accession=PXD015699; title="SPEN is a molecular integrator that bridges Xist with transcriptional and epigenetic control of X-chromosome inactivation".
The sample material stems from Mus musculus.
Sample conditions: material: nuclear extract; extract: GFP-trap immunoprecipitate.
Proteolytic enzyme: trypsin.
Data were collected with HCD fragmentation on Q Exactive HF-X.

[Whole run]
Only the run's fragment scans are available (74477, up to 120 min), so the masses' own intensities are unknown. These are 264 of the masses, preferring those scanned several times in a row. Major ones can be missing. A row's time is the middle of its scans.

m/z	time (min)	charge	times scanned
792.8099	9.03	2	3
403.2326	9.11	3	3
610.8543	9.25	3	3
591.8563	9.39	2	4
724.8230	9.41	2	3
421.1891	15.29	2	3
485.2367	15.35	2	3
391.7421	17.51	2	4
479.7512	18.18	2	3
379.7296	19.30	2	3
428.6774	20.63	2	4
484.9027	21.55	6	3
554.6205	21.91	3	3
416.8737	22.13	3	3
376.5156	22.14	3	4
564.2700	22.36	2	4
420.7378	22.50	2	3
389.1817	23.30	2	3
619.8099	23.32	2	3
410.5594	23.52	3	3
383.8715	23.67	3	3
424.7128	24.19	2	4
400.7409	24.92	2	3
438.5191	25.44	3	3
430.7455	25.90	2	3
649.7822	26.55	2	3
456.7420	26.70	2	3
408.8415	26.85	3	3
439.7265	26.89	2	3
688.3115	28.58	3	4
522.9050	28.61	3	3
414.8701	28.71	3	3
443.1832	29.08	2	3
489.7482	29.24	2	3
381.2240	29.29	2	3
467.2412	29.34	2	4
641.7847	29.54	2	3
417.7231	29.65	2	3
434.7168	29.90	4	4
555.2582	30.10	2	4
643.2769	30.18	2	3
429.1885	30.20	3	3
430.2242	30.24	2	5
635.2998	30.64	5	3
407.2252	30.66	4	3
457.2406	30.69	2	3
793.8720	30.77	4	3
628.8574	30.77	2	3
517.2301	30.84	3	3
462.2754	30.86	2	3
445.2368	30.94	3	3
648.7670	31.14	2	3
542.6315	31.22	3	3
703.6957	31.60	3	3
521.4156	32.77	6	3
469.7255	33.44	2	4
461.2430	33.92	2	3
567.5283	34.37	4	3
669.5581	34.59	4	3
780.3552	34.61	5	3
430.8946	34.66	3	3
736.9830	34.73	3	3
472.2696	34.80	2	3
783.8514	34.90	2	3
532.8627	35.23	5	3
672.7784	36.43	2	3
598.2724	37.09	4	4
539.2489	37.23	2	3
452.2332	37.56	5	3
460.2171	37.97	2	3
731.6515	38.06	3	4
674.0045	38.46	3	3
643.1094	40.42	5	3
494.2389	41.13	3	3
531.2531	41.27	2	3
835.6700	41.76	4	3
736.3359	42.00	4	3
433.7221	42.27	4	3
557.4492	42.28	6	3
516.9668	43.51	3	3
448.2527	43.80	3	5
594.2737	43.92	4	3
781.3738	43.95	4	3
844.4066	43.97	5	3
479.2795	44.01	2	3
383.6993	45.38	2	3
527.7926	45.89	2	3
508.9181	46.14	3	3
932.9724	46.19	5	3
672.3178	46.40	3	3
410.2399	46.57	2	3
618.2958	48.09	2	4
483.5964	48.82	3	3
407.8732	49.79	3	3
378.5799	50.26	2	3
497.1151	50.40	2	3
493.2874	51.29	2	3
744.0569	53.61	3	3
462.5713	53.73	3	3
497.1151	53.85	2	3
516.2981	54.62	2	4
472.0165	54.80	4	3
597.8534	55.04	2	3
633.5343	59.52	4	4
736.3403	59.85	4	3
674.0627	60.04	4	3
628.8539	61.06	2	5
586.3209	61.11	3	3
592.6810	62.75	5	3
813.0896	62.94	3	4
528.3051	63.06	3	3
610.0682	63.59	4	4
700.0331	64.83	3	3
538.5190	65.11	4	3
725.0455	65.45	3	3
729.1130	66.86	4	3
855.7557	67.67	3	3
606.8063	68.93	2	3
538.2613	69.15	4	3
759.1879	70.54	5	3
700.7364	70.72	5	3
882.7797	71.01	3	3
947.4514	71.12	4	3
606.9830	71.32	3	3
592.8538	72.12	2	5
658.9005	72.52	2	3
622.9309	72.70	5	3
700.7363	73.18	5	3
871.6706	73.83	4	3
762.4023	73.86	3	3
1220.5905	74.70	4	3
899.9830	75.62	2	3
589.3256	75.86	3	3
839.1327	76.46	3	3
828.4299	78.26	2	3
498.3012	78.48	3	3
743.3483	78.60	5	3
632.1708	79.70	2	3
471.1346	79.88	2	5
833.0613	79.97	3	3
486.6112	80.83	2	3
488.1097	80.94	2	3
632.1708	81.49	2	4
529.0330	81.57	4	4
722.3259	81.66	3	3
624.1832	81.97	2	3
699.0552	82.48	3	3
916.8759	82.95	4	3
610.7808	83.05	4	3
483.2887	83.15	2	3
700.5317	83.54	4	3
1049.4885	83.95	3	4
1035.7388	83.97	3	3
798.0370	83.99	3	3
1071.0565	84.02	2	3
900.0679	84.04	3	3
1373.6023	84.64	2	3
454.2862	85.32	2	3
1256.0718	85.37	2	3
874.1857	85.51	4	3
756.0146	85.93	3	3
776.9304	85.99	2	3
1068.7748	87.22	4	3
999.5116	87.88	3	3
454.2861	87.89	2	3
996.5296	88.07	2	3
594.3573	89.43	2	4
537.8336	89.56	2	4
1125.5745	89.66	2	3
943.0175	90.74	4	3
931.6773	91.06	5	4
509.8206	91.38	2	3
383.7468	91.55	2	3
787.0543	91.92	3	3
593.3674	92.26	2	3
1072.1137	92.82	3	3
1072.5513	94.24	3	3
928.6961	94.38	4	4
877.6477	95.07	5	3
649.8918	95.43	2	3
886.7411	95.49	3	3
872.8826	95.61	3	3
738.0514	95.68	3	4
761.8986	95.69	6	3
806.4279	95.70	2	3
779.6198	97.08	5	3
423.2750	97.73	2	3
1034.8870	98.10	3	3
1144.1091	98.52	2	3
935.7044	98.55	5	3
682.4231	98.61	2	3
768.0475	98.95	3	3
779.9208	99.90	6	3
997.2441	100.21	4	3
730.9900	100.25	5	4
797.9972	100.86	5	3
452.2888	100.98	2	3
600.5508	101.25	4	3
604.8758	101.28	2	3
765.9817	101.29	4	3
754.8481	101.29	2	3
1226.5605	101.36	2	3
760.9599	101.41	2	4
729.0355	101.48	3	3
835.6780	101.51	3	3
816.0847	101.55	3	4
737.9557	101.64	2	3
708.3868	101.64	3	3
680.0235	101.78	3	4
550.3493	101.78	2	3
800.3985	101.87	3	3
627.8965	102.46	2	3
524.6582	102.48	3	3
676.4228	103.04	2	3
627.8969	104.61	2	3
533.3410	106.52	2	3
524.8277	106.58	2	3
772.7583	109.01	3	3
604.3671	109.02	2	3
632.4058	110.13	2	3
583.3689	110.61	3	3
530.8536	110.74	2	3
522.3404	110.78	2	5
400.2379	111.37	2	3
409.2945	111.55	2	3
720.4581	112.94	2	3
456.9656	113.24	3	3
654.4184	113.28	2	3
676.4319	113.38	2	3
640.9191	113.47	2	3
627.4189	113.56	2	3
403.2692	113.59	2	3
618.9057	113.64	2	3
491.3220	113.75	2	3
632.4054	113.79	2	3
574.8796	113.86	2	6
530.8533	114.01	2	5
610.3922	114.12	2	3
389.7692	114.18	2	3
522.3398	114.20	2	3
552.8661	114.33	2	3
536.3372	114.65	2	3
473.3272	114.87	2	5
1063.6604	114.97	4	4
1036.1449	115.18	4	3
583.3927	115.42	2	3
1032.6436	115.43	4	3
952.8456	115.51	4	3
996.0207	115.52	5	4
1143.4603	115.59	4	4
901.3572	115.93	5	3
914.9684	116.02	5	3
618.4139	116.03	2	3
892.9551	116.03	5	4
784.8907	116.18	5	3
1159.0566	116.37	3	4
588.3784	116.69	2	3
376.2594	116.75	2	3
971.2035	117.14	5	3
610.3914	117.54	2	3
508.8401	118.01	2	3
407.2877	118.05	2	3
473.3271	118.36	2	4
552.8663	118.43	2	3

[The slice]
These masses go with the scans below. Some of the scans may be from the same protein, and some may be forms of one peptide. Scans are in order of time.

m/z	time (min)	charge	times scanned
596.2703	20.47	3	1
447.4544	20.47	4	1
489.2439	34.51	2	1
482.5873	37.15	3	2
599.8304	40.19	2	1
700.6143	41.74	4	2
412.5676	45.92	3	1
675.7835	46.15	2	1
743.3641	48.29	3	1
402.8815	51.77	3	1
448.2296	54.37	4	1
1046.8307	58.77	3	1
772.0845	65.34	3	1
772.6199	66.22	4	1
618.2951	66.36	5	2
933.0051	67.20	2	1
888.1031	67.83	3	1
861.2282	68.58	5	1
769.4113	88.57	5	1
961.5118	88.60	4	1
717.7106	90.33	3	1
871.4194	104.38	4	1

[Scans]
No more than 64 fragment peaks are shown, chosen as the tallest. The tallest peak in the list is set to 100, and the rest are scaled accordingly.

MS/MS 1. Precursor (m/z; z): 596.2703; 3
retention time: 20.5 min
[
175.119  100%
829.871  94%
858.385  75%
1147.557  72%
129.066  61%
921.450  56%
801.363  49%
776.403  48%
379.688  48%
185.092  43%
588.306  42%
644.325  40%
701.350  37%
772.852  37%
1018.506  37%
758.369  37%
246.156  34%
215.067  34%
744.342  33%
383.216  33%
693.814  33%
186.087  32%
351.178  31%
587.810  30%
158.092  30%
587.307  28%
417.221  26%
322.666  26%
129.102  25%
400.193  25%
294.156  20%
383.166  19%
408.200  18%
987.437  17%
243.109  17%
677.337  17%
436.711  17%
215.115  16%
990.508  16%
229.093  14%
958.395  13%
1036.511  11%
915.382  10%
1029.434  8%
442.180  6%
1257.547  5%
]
Top candidate: AGGGGTGRADDGGGGGGFHAR
ID confidence: 99%
From: POU domain, class 3, transcription factor 1 (Pou3f1, P21952)
Ion assignments:
b2	129.066
a3	158.092
y1	175.119
b3	186.087
a4	215.115
internal-GGGG	229.093
b4	243.109
y2	246.156
y5²⁺	294.156
y6²⁺	322.666
y7²⁺	351.178
y8²⁺	379.688
b6-H2O	383.166
y3	383.216
internal-GRAD	400.193
y9²⁺	408.200
y10²⁺	436.711
y5	587.307
y6	644.325
y15²⁺	693.814
y7	701.350
y16²⁺	744.342
y8	758.369
y17²⁺	772.852
y18²⁺	801.363
y19²⁺	829.871
y20²⁺	858.385
b11	915.382
y11	987.437
b13	1029.434

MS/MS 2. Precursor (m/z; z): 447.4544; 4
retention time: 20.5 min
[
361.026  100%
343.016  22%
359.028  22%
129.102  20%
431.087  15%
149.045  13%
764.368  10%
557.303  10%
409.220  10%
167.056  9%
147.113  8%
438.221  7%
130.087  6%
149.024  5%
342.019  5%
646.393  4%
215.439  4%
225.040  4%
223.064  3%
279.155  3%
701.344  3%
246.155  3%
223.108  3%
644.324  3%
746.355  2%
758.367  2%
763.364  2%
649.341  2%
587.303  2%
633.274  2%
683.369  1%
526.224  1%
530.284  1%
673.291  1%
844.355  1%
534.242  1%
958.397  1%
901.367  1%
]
The same neutral mass as scan 1, in a different charge state and at about the same time. The peaks in common include that scan's y2, y5, y6, y7 and y8.
Top candidate: AGGGGTGRADDGGGGGGFHAR
ID confidence: 90%
From: POU domain, class 3, transcription factor 1 (Pou3f1, P21952)
Ion assignments:
y2	246.155
y4	530.284
y5	587.303
y6	644.324
y7	701.344
y8	758.367

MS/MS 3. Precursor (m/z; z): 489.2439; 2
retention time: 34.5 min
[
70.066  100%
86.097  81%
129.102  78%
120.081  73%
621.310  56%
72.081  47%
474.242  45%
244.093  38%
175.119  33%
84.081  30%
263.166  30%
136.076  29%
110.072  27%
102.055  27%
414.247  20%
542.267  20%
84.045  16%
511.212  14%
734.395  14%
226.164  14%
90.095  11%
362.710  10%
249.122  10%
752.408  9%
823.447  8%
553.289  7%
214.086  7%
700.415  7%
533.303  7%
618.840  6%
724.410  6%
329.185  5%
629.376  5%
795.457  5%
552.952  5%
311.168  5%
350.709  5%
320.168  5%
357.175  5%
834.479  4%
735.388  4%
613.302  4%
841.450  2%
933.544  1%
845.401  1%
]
Top candidate: GGELFGNQR
ID confidence: 98%
From: E3 ubiquitin-protein ligase Hakai (Cbll1, Q9JIY2)
Ion assignments:
imm(E-H2O)	84.045
imm(L/I)	86.097
imm(E)	102.055
imm(F)	120.081
y1	175.119
b3	244.093
a4	329.185
b4	357.175
y4	474.242
y5	621.310
y6	734.395

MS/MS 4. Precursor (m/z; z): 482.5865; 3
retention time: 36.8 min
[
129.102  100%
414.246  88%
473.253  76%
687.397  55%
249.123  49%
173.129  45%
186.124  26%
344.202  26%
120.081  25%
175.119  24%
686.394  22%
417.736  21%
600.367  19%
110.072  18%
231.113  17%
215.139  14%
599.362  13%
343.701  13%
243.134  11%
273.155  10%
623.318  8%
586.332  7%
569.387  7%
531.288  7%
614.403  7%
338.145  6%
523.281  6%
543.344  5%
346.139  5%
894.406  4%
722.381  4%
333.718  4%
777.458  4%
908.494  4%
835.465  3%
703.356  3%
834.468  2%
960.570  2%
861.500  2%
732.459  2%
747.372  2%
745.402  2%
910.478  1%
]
Top candidate: none found

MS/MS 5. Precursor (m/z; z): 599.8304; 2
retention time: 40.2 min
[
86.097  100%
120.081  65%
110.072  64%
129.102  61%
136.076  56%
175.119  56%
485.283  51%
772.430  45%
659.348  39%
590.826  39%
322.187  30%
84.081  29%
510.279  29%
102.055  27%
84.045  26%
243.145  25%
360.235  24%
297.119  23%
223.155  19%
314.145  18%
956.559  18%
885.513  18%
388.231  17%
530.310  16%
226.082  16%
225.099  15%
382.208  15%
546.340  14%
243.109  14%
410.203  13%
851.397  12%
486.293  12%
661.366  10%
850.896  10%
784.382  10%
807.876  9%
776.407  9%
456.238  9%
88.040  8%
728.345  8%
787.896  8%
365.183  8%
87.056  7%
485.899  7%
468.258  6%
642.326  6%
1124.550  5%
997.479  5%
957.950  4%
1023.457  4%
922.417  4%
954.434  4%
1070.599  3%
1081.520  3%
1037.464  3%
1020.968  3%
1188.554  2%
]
Top candidate: QNALLEQQVR
ID confidence: 99%
From: Protein max (Max, P28574)
Ion assignments:
imm(E-H2O)	84.045
imm(L/I)	86.097
imm(N)	87.056
imm(E)	102.055
y1	175.119
b2-H2O	225.099
b2-NH3	226.082
b2	243.109
b3-NH3	297.119
b3	314.145
b4-NH3	410.203
y4	530.310
prec-H2O²⁺	590.826
y5-NH3	642.326
y5	659.348
y6	772.430
y7	885.513
y8	956.559
y9	1070.599

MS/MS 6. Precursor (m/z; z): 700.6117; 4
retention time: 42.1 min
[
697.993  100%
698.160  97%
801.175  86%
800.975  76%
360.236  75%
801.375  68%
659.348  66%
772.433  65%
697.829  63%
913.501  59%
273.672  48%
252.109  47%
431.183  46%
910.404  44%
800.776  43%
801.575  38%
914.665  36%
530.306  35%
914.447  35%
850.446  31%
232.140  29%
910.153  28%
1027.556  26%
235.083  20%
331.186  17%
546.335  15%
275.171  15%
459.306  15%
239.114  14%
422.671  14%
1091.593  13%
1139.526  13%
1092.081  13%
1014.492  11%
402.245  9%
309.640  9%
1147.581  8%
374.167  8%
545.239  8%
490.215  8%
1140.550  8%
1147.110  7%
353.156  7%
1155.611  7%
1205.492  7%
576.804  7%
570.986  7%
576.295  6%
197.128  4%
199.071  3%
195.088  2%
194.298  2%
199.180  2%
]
Compared with scan 5, the neutral mass is about 1600.77 Da heavier. The peaks in common include scan 5's y4, y5 and y6.
Top candidate: NHTHQQDIDDLKRQNALLEQQVR
ID confidence: 99%
From: Protein max (Max, P28574)
Ion assignments:
b2-NH3	235.083
b2	252.109
b5²⁺	309.640
b3	353.156
y3	402.245
b7-NH3²⁺	422.671
b7²⁺	431.183
b4	490.215
y4	530.306
b9²⁺	545.239
y14³⁺	570.986
y5	659.348
y6	772.433
y15²⁺	913.501
b17²⁺	1014.492
y17²⁺	1027.556
y18²⁺	1091.593
y19-NH3²⁺	1147.110
y19²⁺	1155.611

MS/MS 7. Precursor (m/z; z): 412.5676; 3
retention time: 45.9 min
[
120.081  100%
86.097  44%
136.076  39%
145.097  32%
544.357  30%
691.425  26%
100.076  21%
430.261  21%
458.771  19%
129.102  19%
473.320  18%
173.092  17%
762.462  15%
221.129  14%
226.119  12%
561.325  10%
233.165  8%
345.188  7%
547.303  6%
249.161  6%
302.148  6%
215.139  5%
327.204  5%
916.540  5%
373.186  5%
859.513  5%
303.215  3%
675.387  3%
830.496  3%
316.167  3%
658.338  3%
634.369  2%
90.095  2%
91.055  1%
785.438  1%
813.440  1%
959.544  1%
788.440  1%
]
Top candidate: ATFGPAFAAVRK
ID confidence: 99%
From: ATP-dependent DNA helicase DDX11 (Ddx11, Q6AXC6)
Ion assignments:
imm(F)	120.081
y1-H2O	129.102
a2	145.097
b2	173.092
internal-GPA	226.119
b3-H2O	302.148
y2	303.215
internal-PAF	316.167
internal-FGPA	373.186
y8²⁺	430.261
y9²⁺	458.771
y4	473.320
y5	544.357
y6	691.425
y7	762.462
y8	859.513
y9	916.540

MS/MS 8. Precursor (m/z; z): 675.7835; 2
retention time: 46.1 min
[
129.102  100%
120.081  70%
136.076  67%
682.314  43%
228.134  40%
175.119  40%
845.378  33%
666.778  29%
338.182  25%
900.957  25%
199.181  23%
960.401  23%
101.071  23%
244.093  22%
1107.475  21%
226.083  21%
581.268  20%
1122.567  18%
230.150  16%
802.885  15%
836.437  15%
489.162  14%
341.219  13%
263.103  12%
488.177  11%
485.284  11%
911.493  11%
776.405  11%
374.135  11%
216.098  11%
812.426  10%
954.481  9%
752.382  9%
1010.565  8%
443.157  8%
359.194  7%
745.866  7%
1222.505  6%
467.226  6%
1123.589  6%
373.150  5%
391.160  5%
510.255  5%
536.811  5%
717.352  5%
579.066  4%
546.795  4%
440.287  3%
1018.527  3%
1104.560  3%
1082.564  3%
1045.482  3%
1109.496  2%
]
Top candidate: QDFDYTNEYR
ID confidence: 99%
From: MORC family CW-type zinc finger protein 3 (Morc3, F7BJB9)
Ion assignments:
a1	101.071
imm(F)	120.081
imm(Y)	136.076
y1	175.119
a2	216.098
b2-H2O	226.083
b2	244.093
internal-DF	263.103
y2	338.182
b3-H2O	373.150
b3-NH3	374.135
b3	391.160
y3	467.226
b4-H2O	488.177
b4-NH3	489.162
y4	581.268
prec-H2O²⁺	666.778
y5	682.314
y6	845.378
y7	960.401
y8	1107.475
y9	1222.505

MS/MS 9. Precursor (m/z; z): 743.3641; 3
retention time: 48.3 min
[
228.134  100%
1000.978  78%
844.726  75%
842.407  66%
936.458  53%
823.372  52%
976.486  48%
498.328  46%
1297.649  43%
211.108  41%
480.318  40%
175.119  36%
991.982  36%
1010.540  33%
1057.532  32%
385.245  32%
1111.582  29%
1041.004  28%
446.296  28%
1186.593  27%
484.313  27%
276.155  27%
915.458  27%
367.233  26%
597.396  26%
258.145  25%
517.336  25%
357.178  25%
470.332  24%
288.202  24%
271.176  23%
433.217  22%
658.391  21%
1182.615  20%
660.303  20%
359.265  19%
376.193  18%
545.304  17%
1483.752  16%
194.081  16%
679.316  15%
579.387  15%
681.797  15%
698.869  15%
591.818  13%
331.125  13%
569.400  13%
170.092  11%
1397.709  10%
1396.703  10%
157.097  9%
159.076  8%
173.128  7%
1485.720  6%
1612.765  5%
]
Top candidate: VQETSAESVDATSHQLQELR
ID confidence: 99%
From: MORC family CW-type zinc finger protein 3 (Morc3, F7BJB9)
Ion assignments:
internal-SA	159.076
y1	175.119
b2-NH3	211.108
b2	228.134
y2-NH3	271.176
y2	288.202
b3	357.178
y4	545.304
y10²⁺	591.818
y5	658.391
y12²⁺	698.869
b16²⁺	842.407
y17²⁺	936.458
y18-H2O²⁺	991.982
y18²⁺	1000.978
y8	1010.540
y9	1111.582
y10	1182.615
y11	1297.649
y12	1396.703
y12+i	1397.709
y13	1483.752

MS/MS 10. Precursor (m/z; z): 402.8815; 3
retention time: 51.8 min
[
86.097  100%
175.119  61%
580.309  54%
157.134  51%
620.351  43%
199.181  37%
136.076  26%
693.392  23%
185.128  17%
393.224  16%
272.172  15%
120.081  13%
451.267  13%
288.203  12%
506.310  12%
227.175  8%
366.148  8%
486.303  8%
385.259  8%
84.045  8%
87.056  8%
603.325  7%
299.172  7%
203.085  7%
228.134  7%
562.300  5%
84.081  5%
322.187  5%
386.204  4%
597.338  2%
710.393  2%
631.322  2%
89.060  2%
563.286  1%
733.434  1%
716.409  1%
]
Top candidate: MAYLNQTLPR
ID confidence: 99%
From: ATP-dependent DNA helicase DDX11 (Ddx11, Q6AXC6)
Ion assignments:
imm(Q-NH3)	84.045
imm(L/I)	86.097
imm(N)	87.056
imm(Y)	136.076
y1	175.119
b2	203.085
internal-LN	228.134
y2	272.172
y5-NH3²⁺	299.172
b3	366.148
y3	385.259
y4	486.303
y5-NH3	597.338
y6-H2O	710.393
Apparently also in the isolation window: ALNLAFR, charge 2, m/z 402.74; its peaks: b2 185.128, y2 322.187, y3 393.224, y4 506.310, y5 620.351, y6 733.434

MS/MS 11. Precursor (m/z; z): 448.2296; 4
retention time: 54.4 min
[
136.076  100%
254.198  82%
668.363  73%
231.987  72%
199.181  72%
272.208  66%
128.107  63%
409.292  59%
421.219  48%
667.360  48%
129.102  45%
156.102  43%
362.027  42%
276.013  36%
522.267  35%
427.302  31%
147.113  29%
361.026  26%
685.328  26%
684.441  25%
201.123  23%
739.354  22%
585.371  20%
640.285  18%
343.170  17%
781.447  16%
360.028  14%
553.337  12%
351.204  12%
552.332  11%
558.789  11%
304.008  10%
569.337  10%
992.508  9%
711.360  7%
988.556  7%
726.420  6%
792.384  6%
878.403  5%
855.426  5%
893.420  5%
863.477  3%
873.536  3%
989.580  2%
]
Top candidate: VTMNGHVPVGLYGNGFK
ID confidence: 90%
From: MORC family CW-type zinc finger protein 3 (Morc3, F7BJB9)
Ion assignments:
y1-H2O	129.102
imm(Y)	136.076
y1	147.113
b2	201.123
y6²⁺	343.170
y3	351.204
y5	522.267
b6	640.285
y6	685.328
b14-H2O²⁺	711.360
b7	739.354
y8	855.426
b10	992.508

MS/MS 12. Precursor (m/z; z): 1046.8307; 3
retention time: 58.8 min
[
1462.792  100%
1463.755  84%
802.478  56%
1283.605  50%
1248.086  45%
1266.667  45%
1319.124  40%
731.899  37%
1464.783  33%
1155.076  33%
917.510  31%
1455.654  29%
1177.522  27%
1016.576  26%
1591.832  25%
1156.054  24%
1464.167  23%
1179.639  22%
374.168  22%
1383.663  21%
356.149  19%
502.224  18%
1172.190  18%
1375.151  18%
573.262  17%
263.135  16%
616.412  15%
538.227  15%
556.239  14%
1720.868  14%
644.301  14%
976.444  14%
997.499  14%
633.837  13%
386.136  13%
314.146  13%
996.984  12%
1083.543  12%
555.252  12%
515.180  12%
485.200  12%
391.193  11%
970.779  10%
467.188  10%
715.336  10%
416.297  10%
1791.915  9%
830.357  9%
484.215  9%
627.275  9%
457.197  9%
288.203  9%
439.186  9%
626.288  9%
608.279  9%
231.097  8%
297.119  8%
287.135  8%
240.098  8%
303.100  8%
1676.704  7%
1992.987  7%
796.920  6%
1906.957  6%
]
Top candidate: STGQQAAADGSTASNAEEPVSYVDGESLKLR
ID confidence: 99%
From: MORC family CW-type zinc finger protein 3 (Morc3, F7BJB9)
Ion assignments:
internal-TGQ	287.135
y2	288.203
internal-GQQ	314.146
b4	374.168
y3	416.297
b5-H2O	484.215
b5-NH3	485.200
b5	502.224
b6-H2O	555.252
b6-NH3	556.239
b6	573.262
y5	616.412
b7-H2O	626.288
b7-NH3	627.275
y11²⁺	633.837
b7	644.301
b8	715.336
y13²⁺	731.899
y7	802.478
b9	830.357
y8	917.510
y18²⁺	996.984
y9	1016.576
y22²⁺	1155.076
y10	1179.639
y24²⁺	1248.086
y11	1266.667
y25²⁺	1283.605
y26²⁺	1319.124
y13	1462.792
y14	1591.832
b18	1676.704
y15	1720.868
y16	1791.915
y18	1992.987

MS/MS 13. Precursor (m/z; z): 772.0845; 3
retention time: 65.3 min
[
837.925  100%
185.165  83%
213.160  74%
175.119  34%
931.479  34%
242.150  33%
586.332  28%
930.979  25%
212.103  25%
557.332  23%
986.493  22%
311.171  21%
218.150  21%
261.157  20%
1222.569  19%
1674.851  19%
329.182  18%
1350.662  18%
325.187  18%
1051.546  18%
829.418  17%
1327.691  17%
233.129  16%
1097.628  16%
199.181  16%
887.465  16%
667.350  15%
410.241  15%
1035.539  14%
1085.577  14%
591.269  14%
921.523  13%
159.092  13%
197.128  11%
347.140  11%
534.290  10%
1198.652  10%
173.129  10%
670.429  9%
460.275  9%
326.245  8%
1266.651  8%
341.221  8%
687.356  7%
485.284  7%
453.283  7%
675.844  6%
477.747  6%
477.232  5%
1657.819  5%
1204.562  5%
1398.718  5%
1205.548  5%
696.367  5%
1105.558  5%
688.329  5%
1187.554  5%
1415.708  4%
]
Top candidate: LVLQSVPNIKENFLQNSENK
ID confidence: 99%
From: Homeobox protein SIX4 (Six4, Q61321)
Ion assignments:
a2	185.165
internal-VP	197.128
internal-PN	212.103
b2	213.160
internal-LQ	242.150
y2	261.157
internal-VPN	311.171
internal-PNI	325.187
b3	326.245
internal-LQS	329.182
internal-VLQ	341.221
internal-PNIK	453.283
y4	477.232
y5	591.269
y11²⁺	675.844
internal-PNIKEN	696.367
y14-NH3²⁺	829.418
y14²⁺	837.925
y15²⁺	887.465
y16²⁺	930.979
y16²⁺+i	931.479
y17-NH3²⁺	986.493
y18²⁺	1051.546
y10-H2O	1204.562
y10-NH3	1205.548
y10	1222.569
y11	1350.662
y14-NH3	1657.819
y14	1674.851

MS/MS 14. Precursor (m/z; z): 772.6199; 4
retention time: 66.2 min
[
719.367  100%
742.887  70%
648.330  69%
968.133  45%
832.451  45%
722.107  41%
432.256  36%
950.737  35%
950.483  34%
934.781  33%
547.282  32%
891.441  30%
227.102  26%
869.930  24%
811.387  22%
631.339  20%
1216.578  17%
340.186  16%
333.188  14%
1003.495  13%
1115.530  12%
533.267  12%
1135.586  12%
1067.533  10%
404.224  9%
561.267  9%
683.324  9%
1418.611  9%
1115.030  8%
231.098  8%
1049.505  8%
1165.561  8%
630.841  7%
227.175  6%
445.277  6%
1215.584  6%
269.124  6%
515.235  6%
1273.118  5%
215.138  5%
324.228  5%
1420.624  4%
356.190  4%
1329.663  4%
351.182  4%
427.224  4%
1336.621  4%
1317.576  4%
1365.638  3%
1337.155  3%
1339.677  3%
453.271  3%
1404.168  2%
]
Top candidate: NATEFDFEKDKYDIRIPEDLDETAGR
ID confidence: 90%
From: MORC family CW-type zinc finger protein 3 (Morc3, F7BJB9)
Ion assignments:
b3-H2O	269.124
internal-IPE	340.186
y4	404.224
y5	533.267
y13²⁺	742.887
y22³⁺	891.441
y24³⁺	968.133
y17²⁺	1003.495
y18²⁺	1067.533
y11	1215.584

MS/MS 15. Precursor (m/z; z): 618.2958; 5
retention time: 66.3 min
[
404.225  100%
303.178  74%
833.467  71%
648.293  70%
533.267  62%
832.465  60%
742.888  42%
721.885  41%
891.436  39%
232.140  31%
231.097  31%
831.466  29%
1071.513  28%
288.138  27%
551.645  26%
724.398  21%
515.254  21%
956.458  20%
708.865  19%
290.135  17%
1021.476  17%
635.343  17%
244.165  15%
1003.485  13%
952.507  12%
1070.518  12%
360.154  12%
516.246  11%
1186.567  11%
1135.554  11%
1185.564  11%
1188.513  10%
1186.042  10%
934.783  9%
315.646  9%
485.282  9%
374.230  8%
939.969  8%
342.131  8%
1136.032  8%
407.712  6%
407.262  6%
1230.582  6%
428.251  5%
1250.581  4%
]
The same neutral mass as scan 14, in a different charge state and at about the same time. The peaks in common include scan 14's y4, y5, y13²⁺, y17²⁺ and y22³⁺.
Top candidate: NATEFDFEKDKYDIRIPEDLDETAGR
ID confidence: 90%
From: MORC family CW-type zinc finger protein 3 (Morc3, F7BJB9)
Ion assignments:
internal-TE	231.097
y2	232.140
y3	303.178
y6-H2O²⁺	315.646
internal-PED	342.131
y4	404.225
y5-H2O	515.254
y5-NH3	516.246
y5	533.267
y6	648.293
y13²⁺	742.888
y22³⁺	891.436
y17²⁺	1003.485

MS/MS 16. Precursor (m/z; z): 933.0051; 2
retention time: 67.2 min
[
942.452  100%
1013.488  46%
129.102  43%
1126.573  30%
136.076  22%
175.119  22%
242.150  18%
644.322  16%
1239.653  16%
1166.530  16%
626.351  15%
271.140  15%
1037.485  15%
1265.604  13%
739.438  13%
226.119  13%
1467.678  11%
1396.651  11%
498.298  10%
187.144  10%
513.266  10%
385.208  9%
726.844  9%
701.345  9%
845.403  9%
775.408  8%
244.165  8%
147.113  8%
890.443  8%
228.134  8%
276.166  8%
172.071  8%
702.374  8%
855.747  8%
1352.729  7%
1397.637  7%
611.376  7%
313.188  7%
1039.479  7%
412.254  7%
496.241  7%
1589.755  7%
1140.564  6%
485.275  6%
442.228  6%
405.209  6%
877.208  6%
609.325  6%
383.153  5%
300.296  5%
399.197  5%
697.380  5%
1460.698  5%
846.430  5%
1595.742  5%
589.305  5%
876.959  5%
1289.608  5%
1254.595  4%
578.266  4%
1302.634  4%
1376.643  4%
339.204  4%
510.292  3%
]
Top candidate: LQAEALLLAPGSGPPSSEK
ID confidence: 99%
From: ATP-dependent DNA helicase DDX11 (Ddx11, Q6AXC6)
Ion assignments:
y1-H2O	129.102
y1	147.113
internal-APG	226.119
b2	242.150
b3	313.188
internal-LAPG	339.204
internal-AEAL	385.208
b4	442.228
a5	485.275
b5-NH3	496.241
b5	513.266
b6-NH3	609.325
b6	626.351
y6	644.322
y7	701.345
b7	739.438
y9	845.403
y10	942.452
y11	1013.488
y12	1126.573
y13	1239.653
y14	1352.729

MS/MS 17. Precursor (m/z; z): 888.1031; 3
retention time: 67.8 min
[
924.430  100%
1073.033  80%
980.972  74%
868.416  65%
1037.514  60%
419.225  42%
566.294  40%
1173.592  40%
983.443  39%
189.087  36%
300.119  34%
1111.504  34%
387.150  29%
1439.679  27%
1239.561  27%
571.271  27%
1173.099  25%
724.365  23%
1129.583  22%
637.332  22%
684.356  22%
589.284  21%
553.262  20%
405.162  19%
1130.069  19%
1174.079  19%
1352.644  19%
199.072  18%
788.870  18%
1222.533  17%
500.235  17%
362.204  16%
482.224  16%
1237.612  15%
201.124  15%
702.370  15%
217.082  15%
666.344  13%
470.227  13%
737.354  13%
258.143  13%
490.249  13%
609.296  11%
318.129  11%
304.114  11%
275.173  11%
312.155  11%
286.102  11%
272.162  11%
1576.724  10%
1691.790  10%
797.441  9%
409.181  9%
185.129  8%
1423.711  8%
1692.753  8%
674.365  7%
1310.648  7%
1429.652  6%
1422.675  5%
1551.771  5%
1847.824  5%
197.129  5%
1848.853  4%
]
Top candidate: TSESLALIGVDHSLQQDGSSAFGSQK
ID confidence: 99%
From: Cyclin-T1 (Ccnt1, Q9QWV9)
Ion assignments:
internal-LA	185.129
b2	189.087
internal-SE-H2O	199.072
internal-SL	201.124
internal-SE	217.082
y2-NH3	258.143
internal-SLA	272.162
y2	275.173
internal-SES-H2O	286.102
b3-H2O	300.119
internal-SES	304.114
b3	318.129
y3	362.204
b4-H2O	387.150
b4	405.162
internal-GVDH	409.181
y4	419.225
b5-H2O	500.235
y5	566.294
b6-H2O	571.271
b6	589.284
y6	637.332
b7-H2O	684.356
b7	702.370
y7	724.365
y15²⁺	788.870
b8-H2O	797.441
y9	868.416
y18²⁺	924.430
y19²⁺	980.972
y10	983.443
y20²⁺	1037.514
y21²⁺	1073.033
y11	1111.504
y22²⁺	1129.583
y23²⁺	1173.099
y23²⁺+i	1173.592
y12-NH3	1222.533
y24²⁺	1237.612
y12	1239.561
b13	1310.648
y13	1352.644
y14	1439.679
y15	1576.724

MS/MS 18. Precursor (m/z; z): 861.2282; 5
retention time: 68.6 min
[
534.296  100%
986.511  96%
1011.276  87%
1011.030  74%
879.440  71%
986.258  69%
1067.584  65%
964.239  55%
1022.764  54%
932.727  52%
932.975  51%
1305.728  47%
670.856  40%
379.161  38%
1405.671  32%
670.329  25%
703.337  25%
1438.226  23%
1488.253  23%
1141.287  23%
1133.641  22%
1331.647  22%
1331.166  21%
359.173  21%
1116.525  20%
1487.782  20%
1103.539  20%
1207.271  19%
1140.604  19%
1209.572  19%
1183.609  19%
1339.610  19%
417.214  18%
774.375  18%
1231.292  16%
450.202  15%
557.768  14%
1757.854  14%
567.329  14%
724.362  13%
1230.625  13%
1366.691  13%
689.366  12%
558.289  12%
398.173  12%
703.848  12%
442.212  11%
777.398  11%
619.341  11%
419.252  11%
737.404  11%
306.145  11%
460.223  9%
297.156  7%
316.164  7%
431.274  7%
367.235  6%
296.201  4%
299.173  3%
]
Top candidate: SQYAYAAQNLLSHDSHSSVILKMPIESSENPERPFLDK
ID confidence: 60%
From: Cyclin-T1 (Ccnt1, Q9QWV9), if the peptide is right
Ion assignments:
b3	379.161
b4	450.202
y9²⁺	558.289
y5	619.341
b13²⁺	724.362
y13²⁺	774.375
y15²⁺	879.440
y33³⁺	1230.625
y11	1331.647
y26-NH3²⁺	1488.253
y15	1757.854

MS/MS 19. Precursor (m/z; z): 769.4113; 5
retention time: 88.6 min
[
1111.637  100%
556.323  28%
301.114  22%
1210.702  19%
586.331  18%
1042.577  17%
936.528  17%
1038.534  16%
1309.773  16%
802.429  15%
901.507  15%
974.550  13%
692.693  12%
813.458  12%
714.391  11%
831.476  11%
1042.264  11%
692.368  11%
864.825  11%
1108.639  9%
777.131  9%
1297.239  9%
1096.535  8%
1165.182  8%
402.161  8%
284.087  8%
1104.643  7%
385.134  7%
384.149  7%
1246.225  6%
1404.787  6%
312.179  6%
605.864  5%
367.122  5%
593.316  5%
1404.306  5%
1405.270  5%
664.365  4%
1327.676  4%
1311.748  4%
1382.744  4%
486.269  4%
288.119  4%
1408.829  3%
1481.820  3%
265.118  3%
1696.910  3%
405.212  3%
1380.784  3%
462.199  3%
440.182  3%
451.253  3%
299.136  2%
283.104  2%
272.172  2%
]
Top candidate: NGETMSVGFLSQTYLEVIKAEHVVVPIVTFNKHR
ID confidence: 90%
From: MORC family CW-type zinc finger protein 3 (Morc3, F7BJB9)
Ion assignments:
internal-TY	265.118
b3-H2O	283.104
b3-NH3	284.087
internal-GET	288.119
b3	301.114
y2	312.179
b4-H2O	384.149
b4-NH3	385.134
b4	402.161
internal-GFLS	405.212
y7²⁺	451.253
y9²⁺	556.323
y10²⁺	605.864
y6	802.429
y22³⁺	864.825
y7	901.507
y24³⁺	936.528
y27³⁺	1042.264
y9	1111.637
y10	1210.702
y21²⁺	1246.225
y11	1309.773
y12	1408.829

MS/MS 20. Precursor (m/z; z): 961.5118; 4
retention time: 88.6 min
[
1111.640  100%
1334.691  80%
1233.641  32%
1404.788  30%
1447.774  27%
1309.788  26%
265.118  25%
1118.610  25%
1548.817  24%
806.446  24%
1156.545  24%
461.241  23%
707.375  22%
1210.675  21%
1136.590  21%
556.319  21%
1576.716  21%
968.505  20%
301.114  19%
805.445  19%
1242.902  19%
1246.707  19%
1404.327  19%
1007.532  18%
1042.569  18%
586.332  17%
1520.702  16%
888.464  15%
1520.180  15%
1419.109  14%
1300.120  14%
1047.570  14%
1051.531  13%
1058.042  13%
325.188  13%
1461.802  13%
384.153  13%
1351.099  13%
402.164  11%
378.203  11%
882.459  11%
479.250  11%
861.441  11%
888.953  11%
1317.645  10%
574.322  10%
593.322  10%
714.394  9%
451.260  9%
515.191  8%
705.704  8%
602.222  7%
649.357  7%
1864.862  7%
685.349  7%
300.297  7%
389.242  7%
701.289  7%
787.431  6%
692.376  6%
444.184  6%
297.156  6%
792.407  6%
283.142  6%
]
Same neutral mass as scan 19, at another charge and at about the same time. Recurring here: that scan's b3, b4, y7²⁺, y9, y9²⁺ and y11.
Top candidate: NGETMSVGFLSQTYLEVIKAEHVVVPIVTFNKHR
ID confidence: 60%
From: MORC family CW-type zinc finger protein 3 (Morc3, F7BJB9), if the peptide is right
Ion assignments:
b3	301.114
internal-TYL	378.203
b4-H2O	384.153
b4	402.164
y7²⁺	451.260
b5-H2O	515.191
y9²⁺	556.319
b6-H2O	602.222
b7-H2O	701.289
y9	1111.640
y11	1309.788

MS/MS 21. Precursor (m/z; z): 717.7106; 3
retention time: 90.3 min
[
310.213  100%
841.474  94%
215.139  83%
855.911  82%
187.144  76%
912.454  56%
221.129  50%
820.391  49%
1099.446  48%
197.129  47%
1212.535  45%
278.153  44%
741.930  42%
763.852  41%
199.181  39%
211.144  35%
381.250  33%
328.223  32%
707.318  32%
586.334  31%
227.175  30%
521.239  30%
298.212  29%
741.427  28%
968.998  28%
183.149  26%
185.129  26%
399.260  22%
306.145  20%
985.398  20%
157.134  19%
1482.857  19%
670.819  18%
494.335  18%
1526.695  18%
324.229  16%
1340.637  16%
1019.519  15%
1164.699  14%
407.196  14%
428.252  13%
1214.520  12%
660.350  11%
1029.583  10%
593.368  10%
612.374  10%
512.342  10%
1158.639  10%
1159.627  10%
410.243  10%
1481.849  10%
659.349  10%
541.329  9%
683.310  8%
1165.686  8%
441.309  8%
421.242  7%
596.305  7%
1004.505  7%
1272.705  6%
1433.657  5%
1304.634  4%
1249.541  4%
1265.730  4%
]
Top candidate: LTILALGEKLNDYWNEMK
ID confidence: 99%
From: MORC family CW-type zinc finger protein 3 (Morc3, F7BJB9)
Ion assignments:
internal-LA-CO	157.134
internal-LA	185.129
a2	187.144
b2-H2O	197.129
internal-IL-CO	199.181
b2	215.139
internal-IL	227.175
y2	278.153
internal-ILA	298.212
b3-H2O	310.213
b3	328.223
internal-TILA	399.260
y3	407.196
internal-LGEK	428.252
b4	441.309
b5-H2O	494.335
b5	512.342
y4	521.239
y10²⁺	670.819
y5	707.318
y12²⁺	763.852
y13²⁺	820.391
y14²⁺	855.911
y15²⁺	912.454
y16²⁺	968.998
y17²⁺	1019.519
y8	1099.446
y9	1212.535
y10	1340.637
y12	1526.695

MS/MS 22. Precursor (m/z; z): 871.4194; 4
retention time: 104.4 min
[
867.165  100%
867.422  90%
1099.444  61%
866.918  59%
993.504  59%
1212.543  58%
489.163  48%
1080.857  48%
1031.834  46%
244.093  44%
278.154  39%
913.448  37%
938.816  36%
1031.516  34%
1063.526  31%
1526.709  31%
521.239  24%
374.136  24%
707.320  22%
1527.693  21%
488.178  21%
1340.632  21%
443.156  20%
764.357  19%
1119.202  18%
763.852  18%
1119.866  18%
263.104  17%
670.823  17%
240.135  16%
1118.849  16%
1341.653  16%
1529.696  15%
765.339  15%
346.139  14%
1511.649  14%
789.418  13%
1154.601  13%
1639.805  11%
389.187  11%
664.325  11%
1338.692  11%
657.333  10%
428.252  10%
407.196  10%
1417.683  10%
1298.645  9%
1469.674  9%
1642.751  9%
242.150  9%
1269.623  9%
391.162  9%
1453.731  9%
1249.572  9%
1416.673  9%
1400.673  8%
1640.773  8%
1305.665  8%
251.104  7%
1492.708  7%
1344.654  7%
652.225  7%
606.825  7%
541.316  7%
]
Compared with scan 21, this peptide measures about 1331.54 Da heavier. The peaks in common include that scan's y4, y5, y8, y9, y10, y10²⁺, y12 and y12²⁺.
Top candidate: QDFDYTNEYRLTILALGEKLNDYWNEMK
ID confidence: 99%
From: MORC family CW-type zinc finger protein 3 (Morc3, F7BJB9)
Ion assignments:
internal-ALG	242.150
b2	244.093
internal-DF	263.104
y2	278.154
b3-NH3	374.136
y3-H2O	389.187
b3	391.162
y3	407.196
internal-LGEK	428.252
b4-H2O	488.178
b4-NH3	489.163
y4	521.239
b5-NH3	652.225
y10²⁺	670.823
y5	707.320
y12²⁺	763.852
y12²⁺+i	764.357
b12-NH3²⁺	765.339
prec-H2O⁴⁺	866.918
prec-NH3⁴⁺	867.165
prec-NH3⁴⁺+i	867.422
b15-H2O²⁺	913.448
y23³⁺	938.816
y25³⁺	1031.516
y8	1099.444
y9	1212.543
b22-NH3²⁺	1298.645
y10	1340.632
y11	1469.674
y12	1526.709
b13-NH3	1642.751

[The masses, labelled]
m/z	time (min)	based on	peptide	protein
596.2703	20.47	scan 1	AGGGGTGRADDGGGGGGFHAR	Pou3f1
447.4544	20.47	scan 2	AGGGGTGRADDGGGGGGFHAR	Pou3f1
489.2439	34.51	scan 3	GGELFGNQR	Cbll1
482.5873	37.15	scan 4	unknown	-
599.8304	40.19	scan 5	QNALLEQQVR	Max
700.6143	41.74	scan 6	NHTHQQDIDDLKRQNALLEQQVR	Max
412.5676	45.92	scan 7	ATFGPAFAAVRK	Ddx11
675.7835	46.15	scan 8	QDFDYTNEYR	Morc3
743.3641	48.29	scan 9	VQETSAESVDATSHQLQELR	Morc3
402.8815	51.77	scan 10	MAYLNQTLPR	Ddx11
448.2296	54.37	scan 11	VTMNGHVPVGLYGNGFK	Morc3
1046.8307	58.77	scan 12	STGQQAAADGSTASNAEEPVSYVDGESLKLR	Morc3
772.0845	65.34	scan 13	LVLQSVPNIKENFLQNSENK	Six4
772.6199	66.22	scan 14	NATEFDFEKDKYDIRIPEDLDETAGR	Morc3
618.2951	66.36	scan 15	NATEFDFEKDKYDIRIPEDLDETAGR	Morc3
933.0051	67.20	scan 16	LQAEALLLAPGSGPPSSEK	Ddx11
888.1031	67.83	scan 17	TSESLALIGVDHSLQQDGSSAFGSQK	Ccnt1
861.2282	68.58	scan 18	SQYAYAAQNLLSHDSHSSVILKMPIESSENPERPFLDK (uncertain)	Ccnt1, if the peptide is right
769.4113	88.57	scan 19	NGETMSVGFLSQTYLEVIKAEHVVVPIVTFNKHR	Morc3
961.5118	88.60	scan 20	NGETMSVGFLSQTYLEVIKAEHVVVPIVTFNKHR (uncertain)	Morc3, if the peptide is right
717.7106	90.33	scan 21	LTILALGEKLNDYWNEMK	Morc3
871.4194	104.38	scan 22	QDFDYTNEYRLTILALGEKLNDYWNEMK	Morc3

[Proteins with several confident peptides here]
- Scans 5 and 6: 2 peptides of Protein max (Max, P28574). These scans cover residues 78-100 of its 160 residues.
- Scans 7, 10 and 16: 3 peptides of ATP-dependent DNA helicase DDX11 (Ddx11, Q6AXC6). These scans cover residues 70-88, 810-819 and 884-895 of its 906 residues.
- Scans 8, 9, 11, 12, 14, 15, 19, 21 and 22: 8 peptides of MORC family CW-type zinc finger protein 3 (Morc3, F7BJB9). These scans cover residues 89-105, 121-154, 206-231, 359-386, 684-703 and 866-896 of its 942 residues. Scan 20 may belong here too.